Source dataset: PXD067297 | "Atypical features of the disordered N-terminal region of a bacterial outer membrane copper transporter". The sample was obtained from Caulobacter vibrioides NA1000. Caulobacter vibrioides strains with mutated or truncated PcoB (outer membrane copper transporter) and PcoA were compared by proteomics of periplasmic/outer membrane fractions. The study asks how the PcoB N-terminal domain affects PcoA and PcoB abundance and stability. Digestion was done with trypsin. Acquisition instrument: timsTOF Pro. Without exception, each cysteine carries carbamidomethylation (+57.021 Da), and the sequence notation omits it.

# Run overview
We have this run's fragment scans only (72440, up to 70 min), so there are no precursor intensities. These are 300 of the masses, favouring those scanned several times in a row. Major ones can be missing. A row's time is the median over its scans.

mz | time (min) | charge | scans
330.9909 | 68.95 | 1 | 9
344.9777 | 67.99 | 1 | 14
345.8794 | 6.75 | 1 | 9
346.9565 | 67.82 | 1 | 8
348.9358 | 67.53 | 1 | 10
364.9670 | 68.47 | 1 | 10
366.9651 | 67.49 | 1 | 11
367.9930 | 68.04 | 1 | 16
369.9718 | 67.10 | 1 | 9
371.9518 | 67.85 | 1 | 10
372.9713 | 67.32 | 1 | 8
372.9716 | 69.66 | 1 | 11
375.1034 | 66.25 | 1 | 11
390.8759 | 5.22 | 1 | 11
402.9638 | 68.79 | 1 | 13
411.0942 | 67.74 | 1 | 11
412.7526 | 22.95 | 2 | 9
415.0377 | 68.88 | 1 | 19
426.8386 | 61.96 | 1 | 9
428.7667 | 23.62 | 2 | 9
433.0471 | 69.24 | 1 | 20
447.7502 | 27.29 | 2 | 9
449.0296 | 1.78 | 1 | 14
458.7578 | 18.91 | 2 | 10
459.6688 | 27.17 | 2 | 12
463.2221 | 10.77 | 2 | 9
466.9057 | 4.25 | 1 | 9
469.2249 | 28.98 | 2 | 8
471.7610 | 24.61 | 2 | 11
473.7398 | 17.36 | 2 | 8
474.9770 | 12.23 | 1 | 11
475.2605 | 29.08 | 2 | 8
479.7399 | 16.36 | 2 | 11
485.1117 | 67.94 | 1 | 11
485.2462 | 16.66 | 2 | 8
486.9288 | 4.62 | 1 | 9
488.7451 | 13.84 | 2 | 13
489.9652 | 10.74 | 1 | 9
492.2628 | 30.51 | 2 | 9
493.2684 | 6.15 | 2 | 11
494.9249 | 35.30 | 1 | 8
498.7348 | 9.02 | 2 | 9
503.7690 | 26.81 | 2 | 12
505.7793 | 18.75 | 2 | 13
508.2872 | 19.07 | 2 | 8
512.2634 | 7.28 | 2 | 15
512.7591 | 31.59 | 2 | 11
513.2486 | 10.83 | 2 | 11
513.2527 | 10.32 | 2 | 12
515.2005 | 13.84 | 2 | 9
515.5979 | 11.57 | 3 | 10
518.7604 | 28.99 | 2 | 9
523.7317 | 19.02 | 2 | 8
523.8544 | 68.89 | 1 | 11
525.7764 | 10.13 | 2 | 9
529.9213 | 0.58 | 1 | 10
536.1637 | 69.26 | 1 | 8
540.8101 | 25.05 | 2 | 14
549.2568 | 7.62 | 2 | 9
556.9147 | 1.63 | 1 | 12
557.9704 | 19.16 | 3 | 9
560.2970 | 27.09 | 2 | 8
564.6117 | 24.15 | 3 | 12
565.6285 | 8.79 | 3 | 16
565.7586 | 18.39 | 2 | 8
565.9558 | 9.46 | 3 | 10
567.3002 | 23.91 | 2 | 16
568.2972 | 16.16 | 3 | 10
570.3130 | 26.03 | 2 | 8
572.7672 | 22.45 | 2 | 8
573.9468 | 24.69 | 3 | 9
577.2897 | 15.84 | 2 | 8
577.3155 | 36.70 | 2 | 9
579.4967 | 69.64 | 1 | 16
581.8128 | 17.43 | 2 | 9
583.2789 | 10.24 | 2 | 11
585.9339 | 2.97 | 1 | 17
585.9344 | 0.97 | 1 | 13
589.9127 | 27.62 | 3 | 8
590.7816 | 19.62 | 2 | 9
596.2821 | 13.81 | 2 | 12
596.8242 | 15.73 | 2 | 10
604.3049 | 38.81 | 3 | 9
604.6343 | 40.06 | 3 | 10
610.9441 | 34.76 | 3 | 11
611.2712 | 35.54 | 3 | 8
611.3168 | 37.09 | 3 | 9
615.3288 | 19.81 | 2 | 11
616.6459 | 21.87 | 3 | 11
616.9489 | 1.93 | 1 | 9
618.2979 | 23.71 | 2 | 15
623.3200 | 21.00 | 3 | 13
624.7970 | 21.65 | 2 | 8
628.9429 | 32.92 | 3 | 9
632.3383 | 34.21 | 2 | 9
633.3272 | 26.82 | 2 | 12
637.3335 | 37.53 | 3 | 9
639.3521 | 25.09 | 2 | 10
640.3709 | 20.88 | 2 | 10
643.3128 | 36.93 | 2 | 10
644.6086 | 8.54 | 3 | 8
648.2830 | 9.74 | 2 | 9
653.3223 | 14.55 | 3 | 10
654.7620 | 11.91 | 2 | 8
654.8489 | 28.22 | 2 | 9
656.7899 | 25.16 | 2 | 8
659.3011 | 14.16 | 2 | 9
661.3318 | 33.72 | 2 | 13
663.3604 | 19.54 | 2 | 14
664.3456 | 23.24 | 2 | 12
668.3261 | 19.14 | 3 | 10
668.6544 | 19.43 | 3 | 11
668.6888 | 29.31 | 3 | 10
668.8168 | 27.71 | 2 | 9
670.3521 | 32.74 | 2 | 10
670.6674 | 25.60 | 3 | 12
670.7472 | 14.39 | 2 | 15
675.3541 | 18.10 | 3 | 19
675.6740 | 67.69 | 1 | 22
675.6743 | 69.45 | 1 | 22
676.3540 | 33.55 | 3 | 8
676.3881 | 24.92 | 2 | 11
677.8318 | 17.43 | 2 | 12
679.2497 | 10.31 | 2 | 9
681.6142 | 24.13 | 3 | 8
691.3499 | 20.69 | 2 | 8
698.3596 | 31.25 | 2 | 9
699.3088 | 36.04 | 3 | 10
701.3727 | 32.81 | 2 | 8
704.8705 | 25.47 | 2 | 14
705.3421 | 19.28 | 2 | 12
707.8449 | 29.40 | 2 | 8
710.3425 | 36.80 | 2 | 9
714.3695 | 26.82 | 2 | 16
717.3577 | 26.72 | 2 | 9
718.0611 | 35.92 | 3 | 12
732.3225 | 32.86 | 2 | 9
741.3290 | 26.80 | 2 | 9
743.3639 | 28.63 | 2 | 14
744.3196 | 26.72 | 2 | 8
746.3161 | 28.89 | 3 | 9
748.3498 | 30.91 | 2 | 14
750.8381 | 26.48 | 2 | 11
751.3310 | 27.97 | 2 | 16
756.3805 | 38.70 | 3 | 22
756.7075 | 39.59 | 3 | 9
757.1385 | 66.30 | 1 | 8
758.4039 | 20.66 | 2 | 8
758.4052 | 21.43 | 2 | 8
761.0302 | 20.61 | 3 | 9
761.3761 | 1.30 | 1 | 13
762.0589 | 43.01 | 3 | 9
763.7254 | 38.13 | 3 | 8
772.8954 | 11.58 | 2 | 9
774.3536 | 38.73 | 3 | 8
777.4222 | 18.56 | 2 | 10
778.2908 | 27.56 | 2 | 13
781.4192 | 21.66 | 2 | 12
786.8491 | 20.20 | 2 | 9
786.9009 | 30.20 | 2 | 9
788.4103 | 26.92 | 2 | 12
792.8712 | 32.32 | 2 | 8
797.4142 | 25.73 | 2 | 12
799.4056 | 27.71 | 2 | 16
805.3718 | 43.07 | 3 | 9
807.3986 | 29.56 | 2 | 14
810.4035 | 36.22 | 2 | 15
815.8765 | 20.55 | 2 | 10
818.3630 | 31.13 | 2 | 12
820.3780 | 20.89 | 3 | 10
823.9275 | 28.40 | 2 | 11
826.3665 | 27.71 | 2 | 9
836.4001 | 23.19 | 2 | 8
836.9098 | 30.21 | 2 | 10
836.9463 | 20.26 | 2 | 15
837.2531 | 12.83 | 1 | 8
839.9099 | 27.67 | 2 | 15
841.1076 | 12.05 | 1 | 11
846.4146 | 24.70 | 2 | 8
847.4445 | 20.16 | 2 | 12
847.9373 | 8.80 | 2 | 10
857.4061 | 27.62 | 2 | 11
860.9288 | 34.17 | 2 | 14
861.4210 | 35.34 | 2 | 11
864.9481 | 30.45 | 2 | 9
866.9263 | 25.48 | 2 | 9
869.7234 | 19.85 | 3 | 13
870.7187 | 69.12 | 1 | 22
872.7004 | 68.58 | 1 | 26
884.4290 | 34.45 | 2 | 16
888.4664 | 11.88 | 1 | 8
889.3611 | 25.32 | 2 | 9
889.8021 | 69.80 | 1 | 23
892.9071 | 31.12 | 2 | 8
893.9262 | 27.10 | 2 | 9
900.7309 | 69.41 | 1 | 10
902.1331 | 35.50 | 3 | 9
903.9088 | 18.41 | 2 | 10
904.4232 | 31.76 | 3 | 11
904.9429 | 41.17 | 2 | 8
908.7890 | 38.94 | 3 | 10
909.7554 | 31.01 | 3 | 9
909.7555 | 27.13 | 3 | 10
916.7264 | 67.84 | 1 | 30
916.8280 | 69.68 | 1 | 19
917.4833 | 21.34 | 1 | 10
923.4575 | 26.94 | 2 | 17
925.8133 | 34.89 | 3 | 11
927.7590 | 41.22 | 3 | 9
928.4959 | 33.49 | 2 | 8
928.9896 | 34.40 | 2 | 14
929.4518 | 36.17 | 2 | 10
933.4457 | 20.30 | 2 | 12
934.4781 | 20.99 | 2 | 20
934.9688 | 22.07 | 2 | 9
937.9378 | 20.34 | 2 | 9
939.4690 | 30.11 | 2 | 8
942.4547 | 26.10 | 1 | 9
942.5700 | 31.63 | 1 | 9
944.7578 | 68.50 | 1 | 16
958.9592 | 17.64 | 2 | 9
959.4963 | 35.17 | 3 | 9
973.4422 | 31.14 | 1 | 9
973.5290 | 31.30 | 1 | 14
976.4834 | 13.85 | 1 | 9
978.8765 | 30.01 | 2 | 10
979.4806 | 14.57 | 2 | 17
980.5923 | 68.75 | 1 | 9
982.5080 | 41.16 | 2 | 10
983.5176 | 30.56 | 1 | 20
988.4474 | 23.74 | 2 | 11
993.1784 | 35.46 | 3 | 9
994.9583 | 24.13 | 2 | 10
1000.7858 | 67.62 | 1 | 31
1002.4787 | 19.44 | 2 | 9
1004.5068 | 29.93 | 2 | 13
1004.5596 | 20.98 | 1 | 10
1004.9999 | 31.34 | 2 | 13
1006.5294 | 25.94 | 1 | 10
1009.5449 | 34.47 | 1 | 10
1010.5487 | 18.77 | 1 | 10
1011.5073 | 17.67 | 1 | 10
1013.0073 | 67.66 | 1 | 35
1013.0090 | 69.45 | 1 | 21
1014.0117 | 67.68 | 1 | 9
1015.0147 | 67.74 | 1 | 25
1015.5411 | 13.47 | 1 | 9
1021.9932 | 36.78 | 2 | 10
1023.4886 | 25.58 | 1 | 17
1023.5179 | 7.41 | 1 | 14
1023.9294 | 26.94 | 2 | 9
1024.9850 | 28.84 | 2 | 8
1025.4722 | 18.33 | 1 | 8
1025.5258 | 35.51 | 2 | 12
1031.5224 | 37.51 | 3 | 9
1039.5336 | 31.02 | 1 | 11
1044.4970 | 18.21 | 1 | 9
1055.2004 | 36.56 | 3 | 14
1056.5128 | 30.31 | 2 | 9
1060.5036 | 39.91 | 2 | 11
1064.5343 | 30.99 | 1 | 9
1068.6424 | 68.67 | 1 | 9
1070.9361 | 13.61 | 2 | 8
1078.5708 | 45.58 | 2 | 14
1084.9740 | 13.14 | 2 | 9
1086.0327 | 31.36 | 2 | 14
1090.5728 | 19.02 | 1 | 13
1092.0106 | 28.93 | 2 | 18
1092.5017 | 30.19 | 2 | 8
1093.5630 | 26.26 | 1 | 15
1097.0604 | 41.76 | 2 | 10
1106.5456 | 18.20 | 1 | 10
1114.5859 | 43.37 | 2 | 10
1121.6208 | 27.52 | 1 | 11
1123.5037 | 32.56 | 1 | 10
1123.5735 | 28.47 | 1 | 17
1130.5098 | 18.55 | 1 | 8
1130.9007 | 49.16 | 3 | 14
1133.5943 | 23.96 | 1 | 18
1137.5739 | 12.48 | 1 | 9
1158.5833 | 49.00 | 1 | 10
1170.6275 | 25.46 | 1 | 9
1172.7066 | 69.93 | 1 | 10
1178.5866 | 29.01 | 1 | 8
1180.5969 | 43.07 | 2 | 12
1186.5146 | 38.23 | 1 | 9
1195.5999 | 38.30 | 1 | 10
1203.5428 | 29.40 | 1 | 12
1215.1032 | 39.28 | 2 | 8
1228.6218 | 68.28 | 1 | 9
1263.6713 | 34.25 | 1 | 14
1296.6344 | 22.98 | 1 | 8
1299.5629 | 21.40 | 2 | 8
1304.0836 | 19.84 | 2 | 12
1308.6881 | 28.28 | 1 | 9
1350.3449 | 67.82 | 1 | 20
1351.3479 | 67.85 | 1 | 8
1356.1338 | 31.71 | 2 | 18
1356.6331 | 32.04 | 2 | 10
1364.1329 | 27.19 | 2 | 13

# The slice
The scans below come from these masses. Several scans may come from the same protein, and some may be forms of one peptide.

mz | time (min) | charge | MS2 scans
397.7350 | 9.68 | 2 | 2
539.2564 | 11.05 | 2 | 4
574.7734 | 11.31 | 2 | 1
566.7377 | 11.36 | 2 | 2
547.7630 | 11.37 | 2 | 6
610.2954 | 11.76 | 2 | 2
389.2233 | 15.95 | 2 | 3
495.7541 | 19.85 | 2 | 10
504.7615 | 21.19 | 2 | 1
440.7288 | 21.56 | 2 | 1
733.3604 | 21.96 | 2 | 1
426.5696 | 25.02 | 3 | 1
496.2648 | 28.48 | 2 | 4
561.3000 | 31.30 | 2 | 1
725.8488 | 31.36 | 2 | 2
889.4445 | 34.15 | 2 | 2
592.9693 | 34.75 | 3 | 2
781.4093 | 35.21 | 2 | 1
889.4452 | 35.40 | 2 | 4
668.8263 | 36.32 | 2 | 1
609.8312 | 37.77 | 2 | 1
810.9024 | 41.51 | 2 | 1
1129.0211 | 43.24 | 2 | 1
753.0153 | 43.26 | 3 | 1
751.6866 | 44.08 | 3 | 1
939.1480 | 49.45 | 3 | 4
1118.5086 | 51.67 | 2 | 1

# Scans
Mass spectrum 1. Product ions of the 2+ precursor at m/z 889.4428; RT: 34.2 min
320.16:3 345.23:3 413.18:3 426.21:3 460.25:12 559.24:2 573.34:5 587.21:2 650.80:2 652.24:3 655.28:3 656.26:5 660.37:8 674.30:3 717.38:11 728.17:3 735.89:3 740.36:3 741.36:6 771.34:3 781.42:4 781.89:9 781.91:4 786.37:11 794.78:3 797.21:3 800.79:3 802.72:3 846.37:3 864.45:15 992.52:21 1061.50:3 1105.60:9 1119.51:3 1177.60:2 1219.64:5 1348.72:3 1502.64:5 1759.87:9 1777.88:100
Ranking:
1. SQSQQNIQFGSLN[Deamidated]IGR - very strong
Protein: TonB dependent receptor (CCNA_03615, A0A0H3CDK2)
Assigned peaks: 1777.88 is prec, 992.52 is y9, 864.45 is y8, 460.25 is y4, 717.38 is y7, 786.37 is b7, 781.89 is y14^2+, 1105.60 is y10, 660.37 is y6, 656.26 is b6-NH3, 1219.64 is y11, 573.34 is y5, 345.23 is y3, 413.18 is b4-H2O, 655.28 is b6-H2O, 1061.50 is b9, 559.24 is b5

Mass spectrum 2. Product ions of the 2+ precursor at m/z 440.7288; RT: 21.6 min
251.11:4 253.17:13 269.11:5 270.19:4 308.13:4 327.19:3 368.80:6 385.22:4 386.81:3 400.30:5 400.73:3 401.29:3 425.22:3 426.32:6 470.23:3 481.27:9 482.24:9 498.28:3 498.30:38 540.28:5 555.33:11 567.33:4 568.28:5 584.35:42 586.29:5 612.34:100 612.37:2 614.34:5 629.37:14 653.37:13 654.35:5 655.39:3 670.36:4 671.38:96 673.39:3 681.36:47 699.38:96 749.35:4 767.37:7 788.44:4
Ranking:
1. IRLDGGSY - weak
2. IRIDGGSY - weak
Protein: TonB dependent receptor (CCNA_03615, A0A0H3CDK2)
Assigned peaks for the leading candidate: 612.34 is b6, 699.38 is b7, 681.36 is b7-H2O, 498.30 is b4, 253.17 is b2-NH3, 555.33 is b5, 481.27 is b4-NH3, 767.37 is y7, 269.11 is y2, 270.19 is b2, 308.13 is y3-H2O, 749.35 is y7-H2O, 385.22 is int(RLD), 251.11 is y2-H2O

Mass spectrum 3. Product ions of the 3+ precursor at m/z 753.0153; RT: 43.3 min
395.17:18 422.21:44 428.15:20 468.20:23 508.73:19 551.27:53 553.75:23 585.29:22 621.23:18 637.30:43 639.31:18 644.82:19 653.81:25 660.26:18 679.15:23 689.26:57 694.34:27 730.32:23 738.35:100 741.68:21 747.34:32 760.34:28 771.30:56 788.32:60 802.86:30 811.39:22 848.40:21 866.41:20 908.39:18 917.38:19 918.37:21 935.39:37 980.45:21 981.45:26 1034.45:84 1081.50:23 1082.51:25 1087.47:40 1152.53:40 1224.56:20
Ranking:
1. QSGDWDVFVAATNQTSQGW[Trp->Kynurenin]R - strong
Protein: TonB dependent receptor (CCNA_03615, A0A0H3CDK2)
Assigned peaks: 738.35 is y6, 1034.45 is b9, 788.32 is b7, 689.26 is b6, 771.30 is b7-NH3, 422.21 is y3, 637.30 is y5, 1087.47 is b10-H2O, 1152.53 is y10, 935.39 is b8, 747.34 is prec-NH3^3+, 1082.51 is y9 isotope, 1081.50 is y9, 848.40 is y7-H2O, 918.37 is b8-NH3, 980.45 is y8, 866.41 is y7, 917.38 is b8-H2O

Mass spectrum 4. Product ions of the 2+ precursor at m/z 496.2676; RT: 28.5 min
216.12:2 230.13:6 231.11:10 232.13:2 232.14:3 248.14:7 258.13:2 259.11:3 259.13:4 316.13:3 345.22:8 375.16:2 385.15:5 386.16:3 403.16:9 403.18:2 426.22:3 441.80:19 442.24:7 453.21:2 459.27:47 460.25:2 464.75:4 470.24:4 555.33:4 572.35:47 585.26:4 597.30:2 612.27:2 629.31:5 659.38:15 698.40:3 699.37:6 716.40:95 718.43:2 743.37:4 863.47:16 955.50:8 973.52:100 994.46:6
Ranking:
1. QFGSLNIGR - very strong
Protein: TonB dependent receptor (CCNA_03615, A0A0H3CDK2)
Assigned peaks: 716.40 is y7, 459.27 is y4, 572.35 is y5, 863.47 is y8, 659.38 is y6, 403.16 is b4-NH3, 345.22 is y3, 442.24 is y4-NH3, 248.14 is a2, 699.37 is y7-NH3, 629.31 is b6-H2O, 555.33 is y5-NH3, 743.37 is b7-NH3, 259.11 is b2-NH3, 232.14 is y2, 316.13 is b3-NH3, 698.40 is y7-H2O

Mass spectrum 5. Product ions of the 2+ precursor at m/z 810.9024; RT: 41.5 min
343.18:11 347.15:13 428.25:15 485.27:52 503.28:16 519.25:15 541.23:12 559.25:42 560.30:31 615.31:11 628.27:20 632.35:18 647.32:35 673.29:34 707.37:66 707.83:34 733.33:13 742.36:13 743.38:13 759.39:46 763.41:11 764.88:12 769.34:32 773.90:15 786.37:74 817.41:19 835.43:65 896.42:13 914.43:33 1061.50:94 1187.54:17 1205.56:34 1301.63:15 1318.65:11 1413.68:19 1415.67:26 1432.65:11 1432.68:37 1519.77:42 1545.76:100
Against scan 1, this peptide measures about 157.08 Da lighter. The peaks in common include scan 1's b5, b7 and b9. Moved by the same mass: scan 1's y6 to 503.28 (y5 here), y7 to 560.30 (y6 here), y8 to 707.37 (y7 here), y9 to 835.43 (y8 here).
Ranking:
1. SQSQQNIQFGSLNIG - very strong
Protein: TonB dependent receptor (CCNA_03615, A0A0H3CDK2)
Assigned peaks: 1545.76 is b14, 1061.50 is b9, 786.37 is b7, 707.37 is y7, 835.43 is y8, 485.27 is y5-H2O, 559.25 is b5, 1432.68 is b13, 673.29 is b6, 1205.56 is b11, 914.43 is b8, 769.34 is b7-NH3, 560.30 is y6, 1415.67 is b13-NH3, 817.41 is y8-H2O, 1187.54 is b11-H2O, 503.28 is y5, 1301.63 is b12-NH3, 428.25 is int(SLNI), 896.42 is b8-H2O, 541.23 is b5-H2O, 1318.65 is b12

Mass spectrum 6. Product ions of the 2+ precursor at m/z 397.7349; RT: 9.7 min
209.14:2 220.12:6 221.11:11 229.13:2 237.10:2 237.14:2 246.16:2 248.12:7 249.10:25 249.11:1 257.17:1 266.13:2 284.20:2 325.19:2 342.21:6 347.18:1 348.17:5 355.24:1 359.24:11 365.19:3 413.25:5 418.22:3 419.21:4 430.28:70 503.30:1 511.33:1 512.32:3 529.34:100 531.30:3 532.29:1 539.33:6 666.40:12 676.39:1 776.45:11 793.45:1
Ranking:
1. QHVALAR - very strong
Protein: TonB dependent receptor (CCNA_03615, A0A0H3CDK2)
Assigned peaks: 529.34 is y5, 430.28 is y4, 249.10 is b2-NH3, 666.40 is y6, 359.24 is y3, 248.12 is b2-H2O, 342.21 is y3-NH3, 413.25 is y4-NH3, 348.17 is b3-NH3, 419.21 is b4-NH3, 512.32 is y5-NH3, 531.30 is b5-H2O, 365.19 is b3, 418.22 is b4-H2O, 229.13 is y2-NH3, 237.14 is int(HV), 284.20 is int(VAL), 266.13 is b2, 246.16 is y2, 325.19 is y6-NH3^2+, 532.29 is b5-NH3, 347.18 is b3-H2O

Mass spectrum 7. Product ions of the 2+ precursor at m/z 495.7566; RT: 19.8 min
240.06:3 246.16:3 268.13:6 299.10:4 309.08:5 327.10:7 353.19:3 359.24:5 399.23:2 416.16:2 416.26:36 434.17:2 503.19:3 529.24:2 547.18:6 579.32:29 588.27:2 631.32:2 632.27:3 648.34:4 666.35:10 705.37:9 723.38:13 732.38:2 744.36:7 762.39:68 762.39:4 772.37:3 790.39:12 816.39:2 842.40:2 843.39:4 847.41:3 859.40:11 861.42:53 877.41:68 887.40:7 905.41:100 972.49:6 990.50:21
Ranking: unknown

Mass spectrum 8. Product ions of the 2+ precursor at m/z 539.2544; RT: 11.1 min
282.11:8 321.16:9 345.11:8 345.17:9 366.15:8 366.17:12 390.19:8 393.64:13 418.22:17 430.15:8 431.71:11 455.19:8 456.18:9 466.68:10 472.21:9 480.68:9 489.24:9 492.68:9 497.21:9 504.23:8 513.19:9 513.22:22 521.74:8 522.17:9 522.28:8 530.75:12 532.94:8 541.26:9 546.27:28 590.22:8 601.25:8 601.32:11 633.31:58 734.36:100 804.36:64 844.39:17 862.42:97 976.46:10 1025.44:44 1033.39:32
Ranking:
1. TNQTSQGWR - very strong
Protein: TonB dependent receptor (CCNA_03615, A0A0H3CDK2)
Assigned peaks: 734.36 is y6, 862.42 is y7, 633.31 is y5, 418.22 is y3, 530.75 is prec-NH3^2+, 431.71 is y7^2+, 976.46 is y8

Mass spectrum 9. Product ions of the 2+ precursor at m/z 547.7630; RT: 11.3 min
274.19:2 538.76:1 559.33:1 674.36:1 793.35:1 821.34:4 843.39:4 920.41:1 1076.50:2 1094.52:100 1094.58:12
Ranking:
1. SFGEDREVR - strong
Protein: TonB dependent receptor (CCNA_03615, A0A0H3CDK2)
Assigned peaks: 1094.52 is prec, 843.39 is y7-NH3, 821.34 is b7, 274.19 is y2, 538.76 is prec-H2O^2+, 559.33 is y4, 793.35 is a7, 920.41 is b8, 674.36 is y5

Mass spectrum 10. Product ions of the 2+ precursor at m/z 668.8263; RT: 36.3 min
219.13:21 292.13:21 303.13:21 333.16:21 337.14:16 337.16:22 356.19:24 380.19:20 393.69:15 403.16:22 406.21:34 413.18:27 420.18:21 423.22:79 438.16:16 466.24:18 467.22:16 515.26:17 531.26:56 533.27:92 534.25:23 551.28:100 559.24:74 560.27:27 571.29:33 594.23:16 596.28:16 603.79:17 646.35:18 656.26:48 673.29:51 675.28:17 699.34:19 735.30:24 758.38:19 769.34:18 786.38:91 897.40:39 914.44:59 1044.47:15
Compared with scan 5, this peptide measures about 284.15 Da lighter. Shared peaks include that scan's b5, b6, b7 and b8. Shifted by that mass: that scan's y7 to 423.22 (y4 here), y8 to 551.28 (y5 here).
Ranking:
1. SQSQQNIQFGSL - very strong
Protein: TonB dependent receptor (CCNA_03615, A0A0H3CDK2)
Assigned peaks: 551.28 is y5, 533.27 is y5-H2O, 786.38 is b7, 423.22 is y4, 559.24 is b5, 914.44 is b8, 673.29 is b6, 656.26 is b6-NH3, 897.40 is b8-NH3, 413.18 is b4-H2O, 356.19 is int(QNI), 534.25 is y5-NH3, 219.13 is y2, 333.16 is int(QFG), 420.18 is int(QFGS), 303.13 is b3, 758.38 is a7, 646.35 is y6-H2O, 769.34 is b7-NH3, 1044.47 is b9-NH3

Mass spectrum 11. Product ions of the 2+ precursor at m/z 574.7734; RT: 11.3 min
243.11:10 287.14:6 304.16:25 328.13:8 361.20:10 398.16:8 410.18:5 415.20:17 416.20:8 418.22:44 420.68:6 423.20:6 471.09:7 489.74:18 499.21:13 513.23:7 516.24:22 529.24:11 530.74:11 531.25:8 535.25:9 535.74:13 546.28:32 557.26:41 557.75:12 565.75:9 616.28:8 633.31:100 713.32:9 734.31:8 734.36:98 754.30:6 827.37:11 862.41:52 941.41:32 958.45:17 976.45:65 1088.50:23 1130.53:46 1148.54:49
Compared with scan 8, the neutral mass is about 71.04 Da heavier. The peaks in common include scan 8's y3, y5, y6, y7 and y8.
Ranking:
1. ATNQTSQGWR - very strong
Protein: TonB dependent receptor (CCNA_03615, A0A0H3CDK2)
Assigned peaks: 633.31 is y5, 734.36 is y6, 976.45 is y8, 862.41 is y7, 1148.54 is prec, 418.22 is y3, 546.28 is y4, 516.24 is b5, 415.20 is b4, 958.45 is y8-H2O, 499.21 is b5-NH3, 529.24 is y4-NH3, 530.74 is y9-NH3^2+, 361.20 is y2, 243.11 is int(NQ), 713.32 is b7-H2O, 398.16 is b4-NH3, 616.28 is y5-NH3, 287.14 is b3, 423.20 is y7-NH3^2+

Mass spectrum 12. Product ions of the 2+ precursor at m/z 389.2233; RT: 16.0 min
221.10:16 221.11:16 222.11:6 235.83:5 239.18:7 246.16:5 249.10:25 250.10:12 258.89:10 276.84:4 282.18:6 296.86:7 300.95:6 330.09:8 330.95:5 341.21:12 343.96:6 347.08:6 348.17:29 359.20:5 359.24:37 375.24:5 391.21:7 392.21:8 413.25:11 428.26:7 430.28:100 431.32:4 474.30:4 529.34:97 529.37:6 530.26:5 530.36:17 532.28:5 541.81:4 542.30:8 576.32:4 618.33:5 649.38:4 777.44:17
Compared with scan 6, this peptide measures about 17.02 Da lighter. Recurring here: that scan's y2, y3, y4 and y5. Moved by the same mass: scan 6's b2 to 249.10, b3 to 348.17.
Ranking:
1. [Gln->pyro-Glu]-QHVALAR - strong
Protein: TonB dependent receptor (CCNA_03615, A0A0H3CDK2)
Assigned peaks: 430.28 is y4, 529.34 is y5, 359.24 is y3, 348.17 is b3, 249.10 is b2, 777.44 is prec, 221.10 is a2, 413.25 is y4-NH3, 246.16 is y2, 532.28 is b5, 649.38 is y6-NH3

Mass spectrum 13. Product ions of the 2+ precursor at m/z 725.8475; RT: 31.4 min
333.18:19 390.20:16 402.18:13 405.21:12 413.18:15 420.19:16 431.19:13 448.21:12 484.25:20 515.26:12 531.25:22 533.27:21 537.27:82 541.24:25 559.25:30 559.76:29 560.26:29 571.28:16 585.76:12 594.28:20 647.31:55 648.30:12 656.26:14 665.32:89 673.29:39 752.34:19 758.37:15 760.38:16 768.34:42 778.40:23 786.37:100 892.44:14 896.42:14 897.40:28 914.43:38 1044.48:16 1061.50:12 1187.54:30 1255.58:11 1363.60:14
Against scan 10, the neutral mass is about 114.04 Da heavier. The peaks in common include that scan's b5, b6, b7 and b8. Moved by the same mass: scan 10's y2 to 333.18 (y3 here), y4 to 537.27 (y5 here), y5 to 665.32 (y6 here).
Ranking:
1. SQSQQNIQFGSLN - very strong
Protein: TonB dependent receptor (CCNA_03615, A0A0H3CDK2)
Assigned peaks: 786.37 is b7, 665.32 is y6, 537.27 is y5, 647.31 is y6-H2O, 673.29 is b6, 914.43 is b8, 1187.54 is b11-H2O, 559.25 is b5, 897.40 is b8-NH3, 541.24 is b5-H2O, 778.40 is y7, 531.25 is a5, 484.25 is int(QQNI), 333.18 is y3, 420.19 is int(QFGS), 390.20 is y4, 1044.48 is b9-NH3, 413.18 is b4-H2O, 758.37 is a7, 896.42 is b8-H2O, 892.44 is y8, 656.26 is b6-NH3, 431.19 is b4, 648.30 is y6-NH3, 405.21 is int(FGSL), 1061.50 is b9

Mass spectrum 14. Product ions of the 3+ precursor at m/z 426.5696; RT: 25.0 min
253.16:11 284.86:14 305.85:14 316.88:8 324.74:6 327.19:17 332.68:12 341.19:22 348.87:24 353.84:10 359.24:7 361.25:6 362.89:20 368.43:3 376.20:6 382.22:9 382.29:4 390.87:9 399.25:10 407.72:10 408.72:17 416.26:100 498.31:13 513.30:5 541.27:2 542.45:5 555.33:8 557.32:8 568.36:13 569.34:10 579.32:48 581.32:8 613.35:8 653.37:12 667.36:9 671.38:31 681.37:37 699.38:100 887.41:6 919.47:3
Ranking:
1. IRLDGGSYGLAR - weak
2. IRIDGGSYGLAR - weak
Protein: TonB dependent receptor (CCNA_03615, A0A0H3CDK2)
Assigned peaks for the leading candidate: 416.26 is y4, 699.38 is b7, 579.32 is y5, 681.37 is b7-H2O, 341.19 is b7-H2O^2+, 498.31 is b4, 555.33 is b5, 359.24 is y3, 919.47 is b9

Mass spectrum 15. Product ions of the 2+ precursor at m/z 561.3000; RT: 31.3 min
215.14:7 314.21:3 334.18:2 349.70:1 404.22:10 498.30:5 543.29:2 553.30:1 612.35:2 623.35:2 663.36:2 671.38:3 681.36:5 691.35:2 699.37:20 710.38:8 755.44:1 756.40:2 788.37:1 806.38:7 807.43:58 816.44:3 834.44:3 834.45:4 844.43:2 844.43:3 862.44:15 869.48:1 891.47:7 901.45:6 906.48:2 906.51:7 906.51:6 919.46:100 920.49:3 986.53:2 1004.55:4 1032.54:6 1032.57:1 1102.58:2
Ranking:
1. IRLDGGSYGLA - weak
2. IRIDGGSYGLA - weak
Protein: TonB dependent receptor (CCNA_03615, A0A0H3CDK2)
Assigned peaks for the leading candidate: 919.46 is b9, 699.37 is b7, 862.44 is b8, 891.47 is a9, 1032.54 is b10, 901.45 is b9-H2O, 681.36 is b7-H2O, 498.30 is b4, 1004.55 is a10, 844.43 is b8-H2O, 834.44 is a8

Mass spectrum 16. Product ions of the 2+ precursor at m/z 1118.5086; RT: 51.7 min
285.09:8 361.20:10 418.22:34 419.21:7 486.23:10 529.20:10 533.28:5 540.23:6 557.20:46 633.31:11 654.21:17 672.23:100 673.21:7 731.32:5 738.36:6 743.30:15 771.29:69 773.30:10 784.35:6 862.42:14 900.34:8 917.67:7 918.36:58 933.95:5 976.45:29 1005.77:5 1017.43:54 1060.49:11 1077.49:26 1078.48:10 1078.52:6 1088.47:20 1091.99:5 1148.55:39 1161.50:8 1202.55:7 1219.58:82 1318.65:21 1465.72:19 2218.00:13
Against scan 11, this peptide measures about 1087.47 Da heavier. Shared peaks include that scan's y2, y3, y5, y7 and y8.
Ranking:
1. [Gln->pyro-Glu]-QSGDWDVFVAATNQTSQGWR - very strong
Protein: TonB dependent receptor (CCNA_03615, A0A0H3CDK2)
Assigned peaks: 672.23 is b6, 1219.58 is y11, 771.29 is b7, 918.36 is b8, 1017.43 is b9, 557.20 is b5, 1148.55 is y10, 418.22 is y3, 976.45 is y8, 1077.49 is y9, 1318.65 is y12, 1088.47 is b10, 1465.72 is y13, 654.21 is b6-H2O, 743.30 is a7, 862.42 is y7, 633.31 is y5, 1060.49 is y9-NH3, 361.20 is y2, 900.34 is b8-H2O, 1202.55 is y11-NH3

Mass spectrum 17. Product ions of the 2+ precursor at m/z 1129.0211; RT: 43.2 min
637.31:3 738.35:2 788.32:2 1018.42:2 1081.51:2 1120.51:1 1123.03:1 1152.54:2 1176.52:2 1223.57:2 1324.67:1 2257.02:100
Ranking:
1. QSGDWDVFVAATNQTSQGW[Trp->Kynurenin]R - very weak
Protein: TonB dependent receptor (CCNA_03615, A0A0H3CDK2), if the peptide is right
Assigned peaks: 2257.02 is prec, 637.31 is y5, 1223.57 is y11, 1152.54 is y10, 788.32 is b7, 1081.51 is y9, 1176.52 is b11, 738.35 is y6, 1120.51 is prec-NH3^2+

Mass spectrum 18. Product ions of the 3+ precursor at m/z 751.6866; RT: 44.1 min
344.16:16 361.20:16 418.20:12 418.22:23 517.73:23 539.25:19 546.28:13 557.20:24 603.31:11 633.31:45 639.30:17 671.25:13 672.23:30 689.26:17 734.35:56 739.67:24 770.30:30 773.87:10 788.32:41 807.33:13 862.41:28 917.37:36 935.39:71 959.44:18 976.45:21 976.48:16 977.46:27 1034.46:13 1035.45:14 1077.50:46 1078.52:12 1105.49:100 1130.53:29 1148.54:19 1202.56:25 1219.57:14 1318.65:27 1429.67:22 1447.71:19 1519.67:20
Against scan 3, the neutral mass is about 3.99 Da lighter. Shared peaks include that scan's b6, b7, b8 and b9. Moved by the same mass: that scan's y3 to 418.22, y5 to 633.31, y6 to 734.35, y7 to 862.41, y8 to 976.45.
Ranking:
1. QSGDWDVFVAATNQTSQGWR - strong
Protein: TonB dependent receptor (CCNA_03615, A0A0H3CDK2)
Assigned peaks: 1105.49 is b10, 935.39 is b8, 734.35 is y6, 1077.50 is y9, 633.31 is y5, 788.32 is b7, 917.37 is b8-H2O, 672.23 is b6-NH3, 770.30 is b7-H2O, 1130.53 is y10-H2O, 862.41 is y7, 1318.65 is y12, 1202.56 is y11-NH3, 557.20 is b5-NH3, 418.22 is y3, 976.45 is y8, 1519.67 is b14, 1148.54 is y10, 539.25 is y9^2+, 1447.71 is y13-H2O, 959.44 is y8-NH3, 689.26 is b6, 344.16 is int(TNQ), 361.20 is y2, 1035.45 is b9 isotope, 1219.57 is y11, 671.25 is b6-H2O, 1034.46 is b9, 546.28 is y4

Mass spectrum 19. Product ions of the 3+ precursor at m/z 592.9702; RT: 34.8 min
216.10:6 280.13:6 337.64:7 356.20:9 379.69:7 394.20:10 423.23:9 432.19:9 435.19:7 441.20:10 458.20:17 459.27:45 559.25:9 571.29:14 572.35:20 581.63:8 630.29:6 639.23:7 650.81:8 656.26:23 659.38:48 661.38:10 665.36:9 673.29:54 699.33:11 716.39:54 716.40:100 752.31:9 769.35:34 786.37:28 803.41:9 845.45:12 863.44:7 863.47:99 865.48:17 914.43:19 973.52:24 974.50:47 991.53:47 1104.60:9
Relative to scan 1, this peptide measures about 0.98 Da lighter. Recurring here: scan 1's b5 and b7. Moved by the same mass: scan 1's y4 to 459.27, y5 to 572.35, y6 to 659.38, y7 to 716.40, y8 to 863.47.
Ranking:
1. SQSQQNIQFGSLNIGR - very strong
Protein: TonB dependent receptor (CCNA_03615, A0A0H3CDK2)
Assigned peaks: 716.40 is y7, 863.47 is y8, 673.29 is b6, 659.38 is y6, 974.50 is y9-NH3, 991.53 is y9, 459.27 is y4, 769.35 is b7-NH3, 786.37 is b7, 973.52 is y9-H2O, 656.26 is b6-NH3, 572.35 is y5, 914.43 is b8, 458.20 is int(SQQN), 665.36 is y12-NH3^2+, 559.25 is b5, 1104.60 is y10, 423.23 is y8-H2O^2+, 216.10 is b2

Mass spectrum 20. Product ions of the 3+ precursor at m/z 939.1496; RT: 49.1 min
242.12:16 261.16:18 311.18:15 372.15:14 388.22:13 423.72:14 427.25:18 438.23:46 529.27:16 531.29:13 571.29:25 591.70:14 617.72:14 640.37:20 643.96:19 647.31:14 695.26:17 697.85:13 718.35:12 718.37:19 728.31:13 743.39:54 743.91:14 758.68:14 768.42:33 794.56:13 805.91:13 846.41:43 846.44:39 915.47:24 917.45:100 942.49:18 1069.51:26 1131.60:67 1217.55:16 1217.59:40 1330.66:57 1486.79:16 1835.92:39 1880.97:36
Ranking:
1. FIVN[Deamidated]GSNINQEIPGSLTLAQFNANPR - weak
2. FIVNGSN[Deamidated]INQEIPGSLTLAQFNANPR - very weak
3. FIVNGSNIN[Deamidated]QEIPGSLTLAQFNANPR - very weak
4. FIVNGSNINQ[Deamidated]EIPGSLTLAQFNANPR - very weak
Protein: TonB dependent receptor (CCNA_03615, A0A0H3CDK2)
Assigned peaks for the leading candidate: 917.45 is y8, 1131.60 is y10, 1330.66 is b12, 743.39 is y14^2+, 846.41 is y7, 1217.59 is b11, 846.44 is b8, 1880.97 is b18-H2O, 571.29 is y5, 718.37 is y6, 261.16 is b2, 242.12 is int(PGS), 423.72 is y7^2+

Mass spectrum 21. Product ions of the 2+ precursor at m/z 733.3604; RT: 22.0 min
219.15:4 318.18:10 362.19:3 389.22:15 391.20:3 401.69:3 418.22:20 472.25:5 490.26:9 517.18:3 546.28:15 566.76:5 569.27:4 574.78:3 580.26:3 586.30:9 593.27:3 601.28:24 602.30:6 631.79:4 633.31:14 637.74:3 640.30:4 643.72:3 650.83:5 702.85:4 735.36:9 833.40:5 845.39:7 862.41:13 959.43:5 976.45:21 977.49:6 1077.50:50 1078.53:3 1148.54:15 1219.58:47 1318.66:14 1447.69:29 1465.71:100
Compared with scan 11, the neutral mass is about 317.17 Da heavier. The peaks in common include that scan's y3, y4, y5, y7 and y8. Shifted by that mass: scan 11's b5 to 833.40 (b8 here).
Ranking:
1. FVAATNQTSQGWR - very strong
Protein: TonB dependent receptor (CCNA_03615, A0A0H3CDK2)
Assigned peaks: 1465.71 is prec, 1077.50 is y9, 1219.58 is y11, 601.28 is y11-H2O^2+, 976.45 is y8, 418.22 is y3, 389.22 is b4, 546.28 is y4, 1148.54 is y10, 633.31 is y5, 1318.66 is y12, 862.41 is y7, 318.18 is b3, 586.30 is b6-H2O, 490.26 is b5, 845.39 is y7-NH3, 959.43 is y8-NH3, 833.40 is b8, 472.25 is b5-H2O, 650.83 is y12-H2O^2+, 219.15 is a2, 574.78 is y10^2+

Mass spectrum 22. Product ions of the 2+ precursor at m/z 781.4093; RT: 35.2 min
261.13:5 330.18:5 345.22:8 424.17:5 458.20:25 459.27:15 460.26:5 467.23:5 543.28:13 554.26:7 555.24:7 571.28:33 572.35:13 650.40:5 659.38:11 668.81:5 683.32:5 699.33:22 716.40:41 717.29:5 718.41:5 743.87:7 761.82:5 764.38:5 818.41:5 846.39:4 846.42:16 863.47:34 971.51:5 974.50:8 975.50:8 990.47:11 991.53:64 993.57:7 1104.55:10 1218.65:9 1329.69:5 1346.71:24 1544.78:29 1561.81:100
Compared with scan 19, this peptide measures about 215.08 Da lighter. Shared peaks include scan 19's y4, y5, y6, y7, y8 and y9. Shifted by that mass: that scan's b6 to 458.20 (b4 here), b7 to 571.28 (b5 here), b8 to 699.33 (b6 here).
Ranking:
1. SQQNIQFGSLNIGR - very strong
Protein: TonB dependent receptor (CCNA_03615, A0A0H3CDK2)
Assigned peaks: 1561.81 is prec, 991.53 is y9, 716.40 is y7, 863.47 is y8, 571.28 is b5, 458.20 is b4, 1346.71 is y12, 699.33 is b6, 846.42 is b7, 459.27 is y4, 572.35 is y5, 659.38 is y6, 990.47 is b9, 1218.65 is y11, 975.50 is y9-NH3 isotope, 974.50 is y9-NH3, 345.22 is y3, 554.26 is b5-NH3, 1329.69 is y12-NH3, 818.41 is a7

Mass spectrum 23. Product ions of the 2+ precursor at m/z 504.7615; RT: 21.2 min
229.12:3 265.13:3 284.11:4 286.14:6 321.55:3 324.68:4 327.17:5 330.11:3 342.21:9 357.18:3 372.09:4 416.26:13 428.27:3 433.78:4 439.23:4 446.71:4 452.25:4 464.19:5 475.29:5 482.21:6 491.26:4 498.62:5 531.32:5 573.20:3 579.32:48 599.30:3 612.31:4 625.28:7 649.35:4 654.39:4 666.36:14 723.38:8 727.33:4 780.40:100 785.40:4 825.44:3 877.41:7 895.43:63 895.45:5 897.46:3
Ranking:
1. LDGGSYGLAR - weak
2. IDGGSYGLAR - weak
Protein: TonB dependent receptor (CCNA_03615, A0A0H3CDK2)
Assigned peaks for the leading candidate: 780.40 is y8, 895.43 is y9, 579.32 is y5, 666.36 is y6, 416.26 is y4, 342.21 is y3-NH3, 723.38 is y7, 877.41 is y9-H2O, 286.14 is b3, 324.68 is y6-H2O^2+, 229.12 is b2

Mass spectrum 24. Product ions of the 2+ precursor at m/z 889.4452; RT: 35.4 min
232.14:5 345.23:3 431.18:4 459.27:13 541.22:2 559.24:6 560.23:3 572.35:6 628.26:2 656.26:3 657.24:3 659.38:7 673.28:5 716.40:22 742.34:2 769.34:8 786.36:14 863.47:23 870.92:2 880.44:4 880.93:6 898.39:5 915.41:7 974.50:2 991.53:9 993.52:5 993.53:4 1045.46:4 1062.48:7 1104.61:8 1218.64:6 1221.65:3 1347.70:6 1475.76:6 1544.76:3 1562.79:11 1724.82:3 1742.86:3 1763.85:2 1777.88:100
Compared with scan 19, the neutral mass is about 0.99 Da heavier. Shared peaks include scan 19's y4, y5, y6, y7, y8, y9 and y10. Moved by the same mass: that scan's b5 to 560.23, b8 to 915.41.
Ranking:
1. SQSQQ[Deamidated]NIQFGSLNIGR - strong
Protein: TonB dependent receptor (CCNA_03615, A0A0H3CDK2)
Assigned peaks: 1777.88 is prec, 863.47 is y8, 716.40 is y7, 459.27 is y4, 1562.79 is y14, 991.53 is y9, 769.34 is b7-H2O, 1104.61 is y10, 659.38 is y6, 1062.48 is b9, 915.41 is b8, 572.35 is y5, 1475.76 is y13, 880.93 is prec-NH3^2+, 1218.64 is y11, 1347.70 is y12, 232.14 is y2, 898.39 is b8-NH3, 1045.46 is b9-NH3, 880.44 is prec-H2O^2+, 431.18 is b4, 345.23 is y3, 657.24 is b6-NH3, 1544.76 is y14-H2O, 560.23 is b5, 656.26 is b6-H2O, 974.50 is y9-NH3

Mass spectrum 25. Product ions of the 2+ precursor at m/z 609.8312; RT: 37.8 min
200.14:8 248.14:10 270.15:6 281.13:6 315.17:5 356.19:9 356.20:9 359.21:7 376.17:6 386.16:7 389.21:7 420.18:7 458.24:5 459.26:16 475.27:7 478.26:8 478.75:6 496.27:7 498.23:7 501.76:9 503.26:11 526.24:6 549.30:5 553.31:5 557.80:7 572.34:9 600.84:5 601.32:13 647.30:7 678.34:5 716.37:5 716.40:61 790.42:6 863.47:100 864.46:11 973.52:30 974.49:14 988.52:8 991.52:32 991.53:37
Against scan 4, this peptide measures about 227.13 Da heavier. Recurring here: that scan's y4, y5, y7 and y8.
Ranking:
1. NIQFGSLNIGR - very strong
Protein: TonB dependent receptor (CCNA_03615, A0A0H3CDK2)
Assigned peaks: 863.47 is y8, 716.40 is y7, 991.53 is y9, 973.52 is y9-H2O, 459.26 is y4, 974.49 is y9-NH3, 601.32 is prec-NH3^2+, 503.26 is b4, 572.34 is y5, 356.20 is b3, 200.14 is a2, 389.21 is int(IQF), 475.27 is a4, 647.30 is b6, 496.27 is y9^2+, 600.84 is prec-H2O^2+

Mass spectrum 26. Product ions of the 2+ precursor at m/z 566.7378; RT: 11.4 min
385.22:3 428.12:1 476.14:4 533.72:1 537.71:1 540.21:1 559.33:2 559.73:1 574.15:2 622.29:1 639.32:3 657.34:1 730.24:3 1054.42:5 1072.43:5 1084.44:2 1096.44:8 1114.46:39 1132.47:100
Ranking:
1. SFGEDREVR and a calcium ion in place of two protons (+37.947 Da), position not fixed by the fragments - weak
Protein: TonB dependent receptor (CCNA_03615, A0A0H3CDK2), if the peptide is right
Assigned peaks: 1132.47 is prec, 730.24 is b6, 385.22 is y3-H2O, 559.33 is y4, 574.15 is b5, 657.34 is y5-NH3

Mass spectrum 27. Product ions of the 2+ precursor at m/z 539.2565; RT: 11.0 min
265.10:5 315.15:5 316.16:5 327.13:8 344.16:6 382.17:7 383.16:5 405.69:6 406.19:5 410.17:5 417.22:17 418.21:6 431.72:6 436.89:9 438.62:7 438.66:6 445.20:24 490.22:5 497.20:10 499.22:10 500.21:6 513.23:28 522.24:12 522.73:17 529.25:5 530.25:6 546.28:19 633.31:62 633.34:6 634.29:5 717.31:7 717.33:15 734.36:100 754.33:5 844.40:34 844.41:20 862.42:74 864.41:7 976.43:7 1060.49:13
The same precursor as scan 8 and at about the same time. Shared peaks include that scan's y5, y6, y7 and y7^2+.
Ranking:
1. TNQTSQGWR - very strong
Protein: TonB dependent receptor (CCNA_03615, A0A0H3CDK2)
Assigned peaks: 734.36 is y6, 862.42 is y7, 633.31 is y5, 445.20 is b4, 844.41 is y7-H2O, 546.28 is y4, 717.33 is y6-NH3, 327.13 is b3-NH3, 717.31 is b7, 431.72 is y7^2+, 344.16 is b3, 530.25 is prec-H2O^2+, 316.16 is a3, 529.25 is y4-NH3

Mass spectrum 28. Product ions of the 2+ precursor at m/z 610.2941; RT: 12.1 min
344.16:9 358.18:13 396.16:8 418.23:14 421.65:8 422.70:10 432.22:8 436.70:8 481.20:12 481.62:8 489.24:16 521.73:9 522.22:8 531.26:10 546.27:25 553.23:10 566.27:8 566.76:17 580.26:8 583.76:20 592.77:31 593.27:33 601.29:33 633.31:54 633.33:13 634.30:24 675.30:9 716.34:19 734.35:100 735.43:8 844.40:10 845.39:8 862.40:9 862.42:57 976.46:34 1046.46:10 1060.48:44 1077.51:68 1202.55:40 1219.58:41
Against scan 11, the neutral mass is about 71.04 Da heavier. The peaks in common include scan 11's y3, y4, y5, y6, y7 and y8. Moved by the same mass: that scan's b3 to 358.18 (b4 here).
Ranking:
1. AATNQTSQGWR - very strong
Protein: TonB dependent receptor (CCNA_03615, A0A0H3CDK2)
Assigned peaks: 734.35 is y6, 1077.51 is y9, 862.42 is y7, 633.31 is y5, 1060.48 is y9-NH3, 1219.58 is prec, 976.46 is y8, 601.29 is prec-H2O^2+, 546.27 is y4, 716.34 is y6-H2O, 418.23 is y3, 358.18 is b4, 844.40 is y7-H2O, 422.70 is y7-H2O^2+, 845.39 is y7-NH3

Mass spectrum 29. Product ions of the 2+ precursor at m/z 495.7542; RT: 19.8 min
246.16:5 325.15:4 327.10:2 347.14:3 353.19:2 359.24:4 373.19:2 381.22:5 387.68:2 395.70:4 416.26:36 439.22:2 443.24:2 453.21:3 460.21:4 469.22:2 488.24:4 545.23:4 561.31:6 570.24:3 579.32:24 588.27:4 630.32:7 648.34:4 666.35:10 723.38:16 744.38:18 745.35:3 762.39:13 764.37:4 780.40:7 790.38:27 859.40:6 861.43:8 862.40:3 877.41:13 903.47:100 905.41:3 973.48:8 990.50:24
Ranking:
1. LD[Dehydrated]GGSYGLAR - weak
2. ID[Dehydrated]GGSYGLAR - weak
Protein: TonB dependent receptor (CCNA_03615, A0A0H3CDK2)
Assigned peaks for the leading candidate: 416.26 is y4, 579.32 is y5, 990.50 is prec, 723.38 is y7, 877.41 is y9, 762.39 is y8-H2O, 666.35 is y6, 780.40 is y8, 859.40 is y9-H2O, 246.16 is y2, 648.34 is y6-H2O, 359.24 is y3, 325.15 is b4, 745.35 is b8, 353.19 is y7-H2O^2+

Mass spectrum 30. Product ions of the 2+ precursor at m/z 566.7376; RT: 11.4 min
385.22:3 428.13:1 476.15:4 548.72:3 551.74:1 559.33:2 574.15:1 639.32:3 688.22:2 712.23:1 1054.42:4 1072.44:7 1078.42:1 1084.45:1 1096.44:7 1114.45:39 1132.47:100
Ranking:
1. SFGEDREVR and a calcium ion in place of two protons (+37.947 Da), position not fixed by the fragments - very weak
Protein: TonB dependent receptor (CCNA_03615, A0A0H3CDK2), if the peptide is right
Assigned peaks: 1132.47 is prec, 385.22 is y3-H2O, 559.33 is y4, 574.15 is b5, 712.23 is b6-H2O

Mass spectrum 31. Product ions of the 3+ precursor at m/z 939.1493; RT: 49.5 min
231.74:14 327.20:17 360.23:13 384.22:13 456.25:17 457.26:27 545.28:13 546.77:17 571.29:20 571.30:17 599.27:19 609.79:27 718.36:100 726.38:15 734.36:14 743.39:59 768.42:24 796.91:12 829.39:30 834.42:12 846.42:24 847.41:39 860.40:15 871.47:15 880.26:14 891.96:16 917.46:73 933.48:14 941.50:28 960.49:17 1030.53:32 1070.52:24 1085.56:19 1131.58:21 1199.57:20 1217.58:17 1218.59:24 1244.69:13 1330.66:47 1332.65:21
Ranking:
1. FIVN[Deamidated]GSNINQEIPGSLTLAQFNANPR - weak
2. FIVNGSNIN[Deamidated]QEIPGSLTLAQFNANPR - very weak
3. FIVNGSN[Deamidated]INQEIPGSLTLAQFNANPR - very weak
4. FIVNGSNINQ[Deamidated]EIPGSLTLAQFNANPR - very weak
Protein: TonB dependent receptor (CCNA_03615, A0A0H3CDK2)
Assigned peaks for the leading candidate: 718.36 is y6, 917.46 is y8, 743.39 is y14^2+, 1330.66 is b12, 1030.53 is y9, 829.39 is b8-NH3, 457.26 is y4, 1070.52 is b10-H2O, 1218.59 is b11 isotope, 846.42 is b8, 1131.58 is y10, 1199.57 is b11-H2O, 960.49 is b9, 1217.58 is b11, 571.30 is y5, 933.48 is prec-NH3^3+, 360.23 is b3, 1244.69 is y11

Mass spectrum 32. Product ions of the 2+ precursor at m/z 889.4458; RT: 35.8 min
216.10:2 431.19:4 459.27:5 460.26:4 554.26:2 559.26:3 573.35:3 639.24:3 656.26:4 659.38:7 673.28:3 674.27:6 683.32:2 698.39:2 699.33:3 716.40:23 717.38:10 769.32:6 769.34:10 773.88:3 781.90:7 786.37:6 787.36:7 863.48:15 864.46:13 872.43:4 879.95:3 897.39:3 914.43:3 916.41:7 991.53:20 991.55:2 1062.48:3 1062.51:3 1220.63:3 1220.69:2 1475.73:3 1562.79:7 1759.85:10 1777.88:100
The same precursor as scan 24 and at about the same time. A modification may sit on another residue here, which would move the fragments between the two sites. Shared peaks include that scan's b9, y4, y6, y7, y8, y9, y13 and y14.
Ranking:
1. SQSQQN[Deamidated]IQFGSLNIGR - strong
2. SQSQQ[Deamidated]NIQFGSLNIGR - very weak
Protein: TonB dependent receptor (CCNA_03615, A0A0H3CDK2)
Assigned peaks for the leading candidate: 1777.88 is prec, 716.40 is y7, 991.53 is y9, 863.48 is y8, 769.34 is b7-H2O, 787.36 is b7, 781.90 is y14^2+, 1562.79 is y14, 659.38 is y6, 674.27 is b6, 459.27 is y4, 431.19 is b4, 656.26 is b6-H2O, 559.26 is b5, 897.39 is b8-H2O, 1475.73 is y13, 1062.48 is b9, 216.10 is b2, 698.39 is y7-H2O

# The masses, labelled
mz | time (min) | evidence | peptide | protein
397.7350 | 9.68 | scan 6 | QHVALAR | TonB dependent receptor (A0A0H3CDK2)
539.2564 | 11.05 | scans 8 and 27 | TNQTSQGWR | TonB dependent receptor (A0A0H3CDK2)
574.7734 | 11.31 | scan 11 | ATNQTSQGWR | TonB dependent receptor (A0A0H3CDK2)
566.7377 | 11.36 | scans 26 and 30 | SFGEDREVR plus a calcium ion in place of two protons (+37.947 Da), site not determined (only a guess) | TonB dependent receptor (A0A0H3CDK2), if the peptide is right
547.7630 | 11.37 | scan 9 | SFGEDREVR | TonB dependent receptor (A0A0H3CDK2)
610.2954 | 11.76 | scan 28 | AATNQTSQGWR | TonB dependent receptor (A0A0H3CDK2)
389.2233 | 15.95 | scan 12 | [Gln->pyro-Glu]-QHVALAR | TonB dependent receptor (A0A0H3CDK2)
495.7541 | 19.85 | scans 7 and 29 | LD[Dehydrated]GGSYGLAR (I or L uncertain) | TonB dependent receptor (A0A0H3CDK2)
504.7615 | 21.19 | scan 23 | LDGGSYGLAR (I or L uncertain) | TonB dependent receptor (A0A0H3CDK2)
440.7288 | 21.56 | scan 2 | IRLDGGSY (I or L uncertain) | TonB dependent receptor (A0A0H3CDK2)
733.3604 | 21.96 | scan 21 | FVAATNQTSQGWR | TonB dependent receptor (A0A0H3CDK2)
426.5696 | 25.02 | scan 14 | IRLDGGSYGLAR (I or L uncertain) | TonB dependent receptor (A0A0H3CDK2)
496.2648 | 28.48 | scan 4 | QFGSLNIGR | TonB dependent receptor (A0A0H3CDK2)
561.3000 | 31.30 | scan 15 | IRLDGGSYGLA (I or L uncertain) | TonB dependent receptor (A0A0H3CDK2)
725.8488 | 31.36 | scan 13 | SQSQQNIQFGSLN | TonB dependent receptor (A0A0H3CDK2)
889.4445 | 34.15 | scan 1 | SQSQQNIQFGSLN[Deamidated]IGR | TonB dependent receptor (A0A0H3CDK2)
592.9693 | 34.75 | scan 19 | SQSQQNIQFGSLNIGR | TonB dependent receptor (A0A0H3CDK2)
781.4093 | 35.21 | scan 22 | SQQNIQFGSLNIGR | TonB dependent receptor (A0A0H3CDK2)
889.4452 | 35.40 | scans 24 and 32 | SQSQQ[Deamidated]NIQFGSLNIGR | TonB dependent receptor (A0A0H3CDK2)
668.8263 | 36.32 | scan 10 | SQSQQNIQFGSL | TonB dependent receptor (A0A0H3CDK2)
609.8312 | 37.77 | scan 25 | NIQFGSLNIGR | TonB dependent receptor (A0A0H3CDK2)
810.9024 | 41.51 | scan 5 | SQSQQNIQFGSLNIG | TonB dependent receptor (A0A0H3CDK2)
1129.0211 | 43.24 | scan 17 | QSGDWDVFVAATNQTSQGW[Trp->Kynurenin]R (only a guess) | TonB dependent receptor (A0A0H3CDK2), if the peptide is right
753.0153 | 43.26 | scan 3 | QSGDWDVFVAATNQTSQGW[Trp->Kynurenin]R | TonB dependent receptor (A0A0H3CDK2)
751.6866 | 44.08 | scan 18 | QSGDWDVFVAATNQTSQGWR | TonB dependent receptor (A0A0H3CDK2)
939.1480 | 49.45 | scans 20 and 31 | FIVN[Deamidated]GSNINQEIPGSLTLAQFNANPR (site uncertain) | TonB dependent receptor (A0A0H3CDK2)
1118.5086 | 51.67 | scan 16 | [Gln->pyro-Glu]-QSGDWDVFVAATNQTSQGWR | TonB dependent receptor (A0A0H3CDK2)

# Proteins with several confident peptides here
- Scans 1, 2, 3, 4, 5, 6, 8, 9, 10, 11, 12, 13, 14, 15, 16, 18, 19, 20, 21, 22, 23, 24, 25, 27, 28, 29, 31 and 32: 19 peptides of TonB dependent receptor (CCNA_03615, A0A0H3CDK2). These scans cover residues 185-274 of its 686 residues. Scans 17, 26 and 30 may belong here too.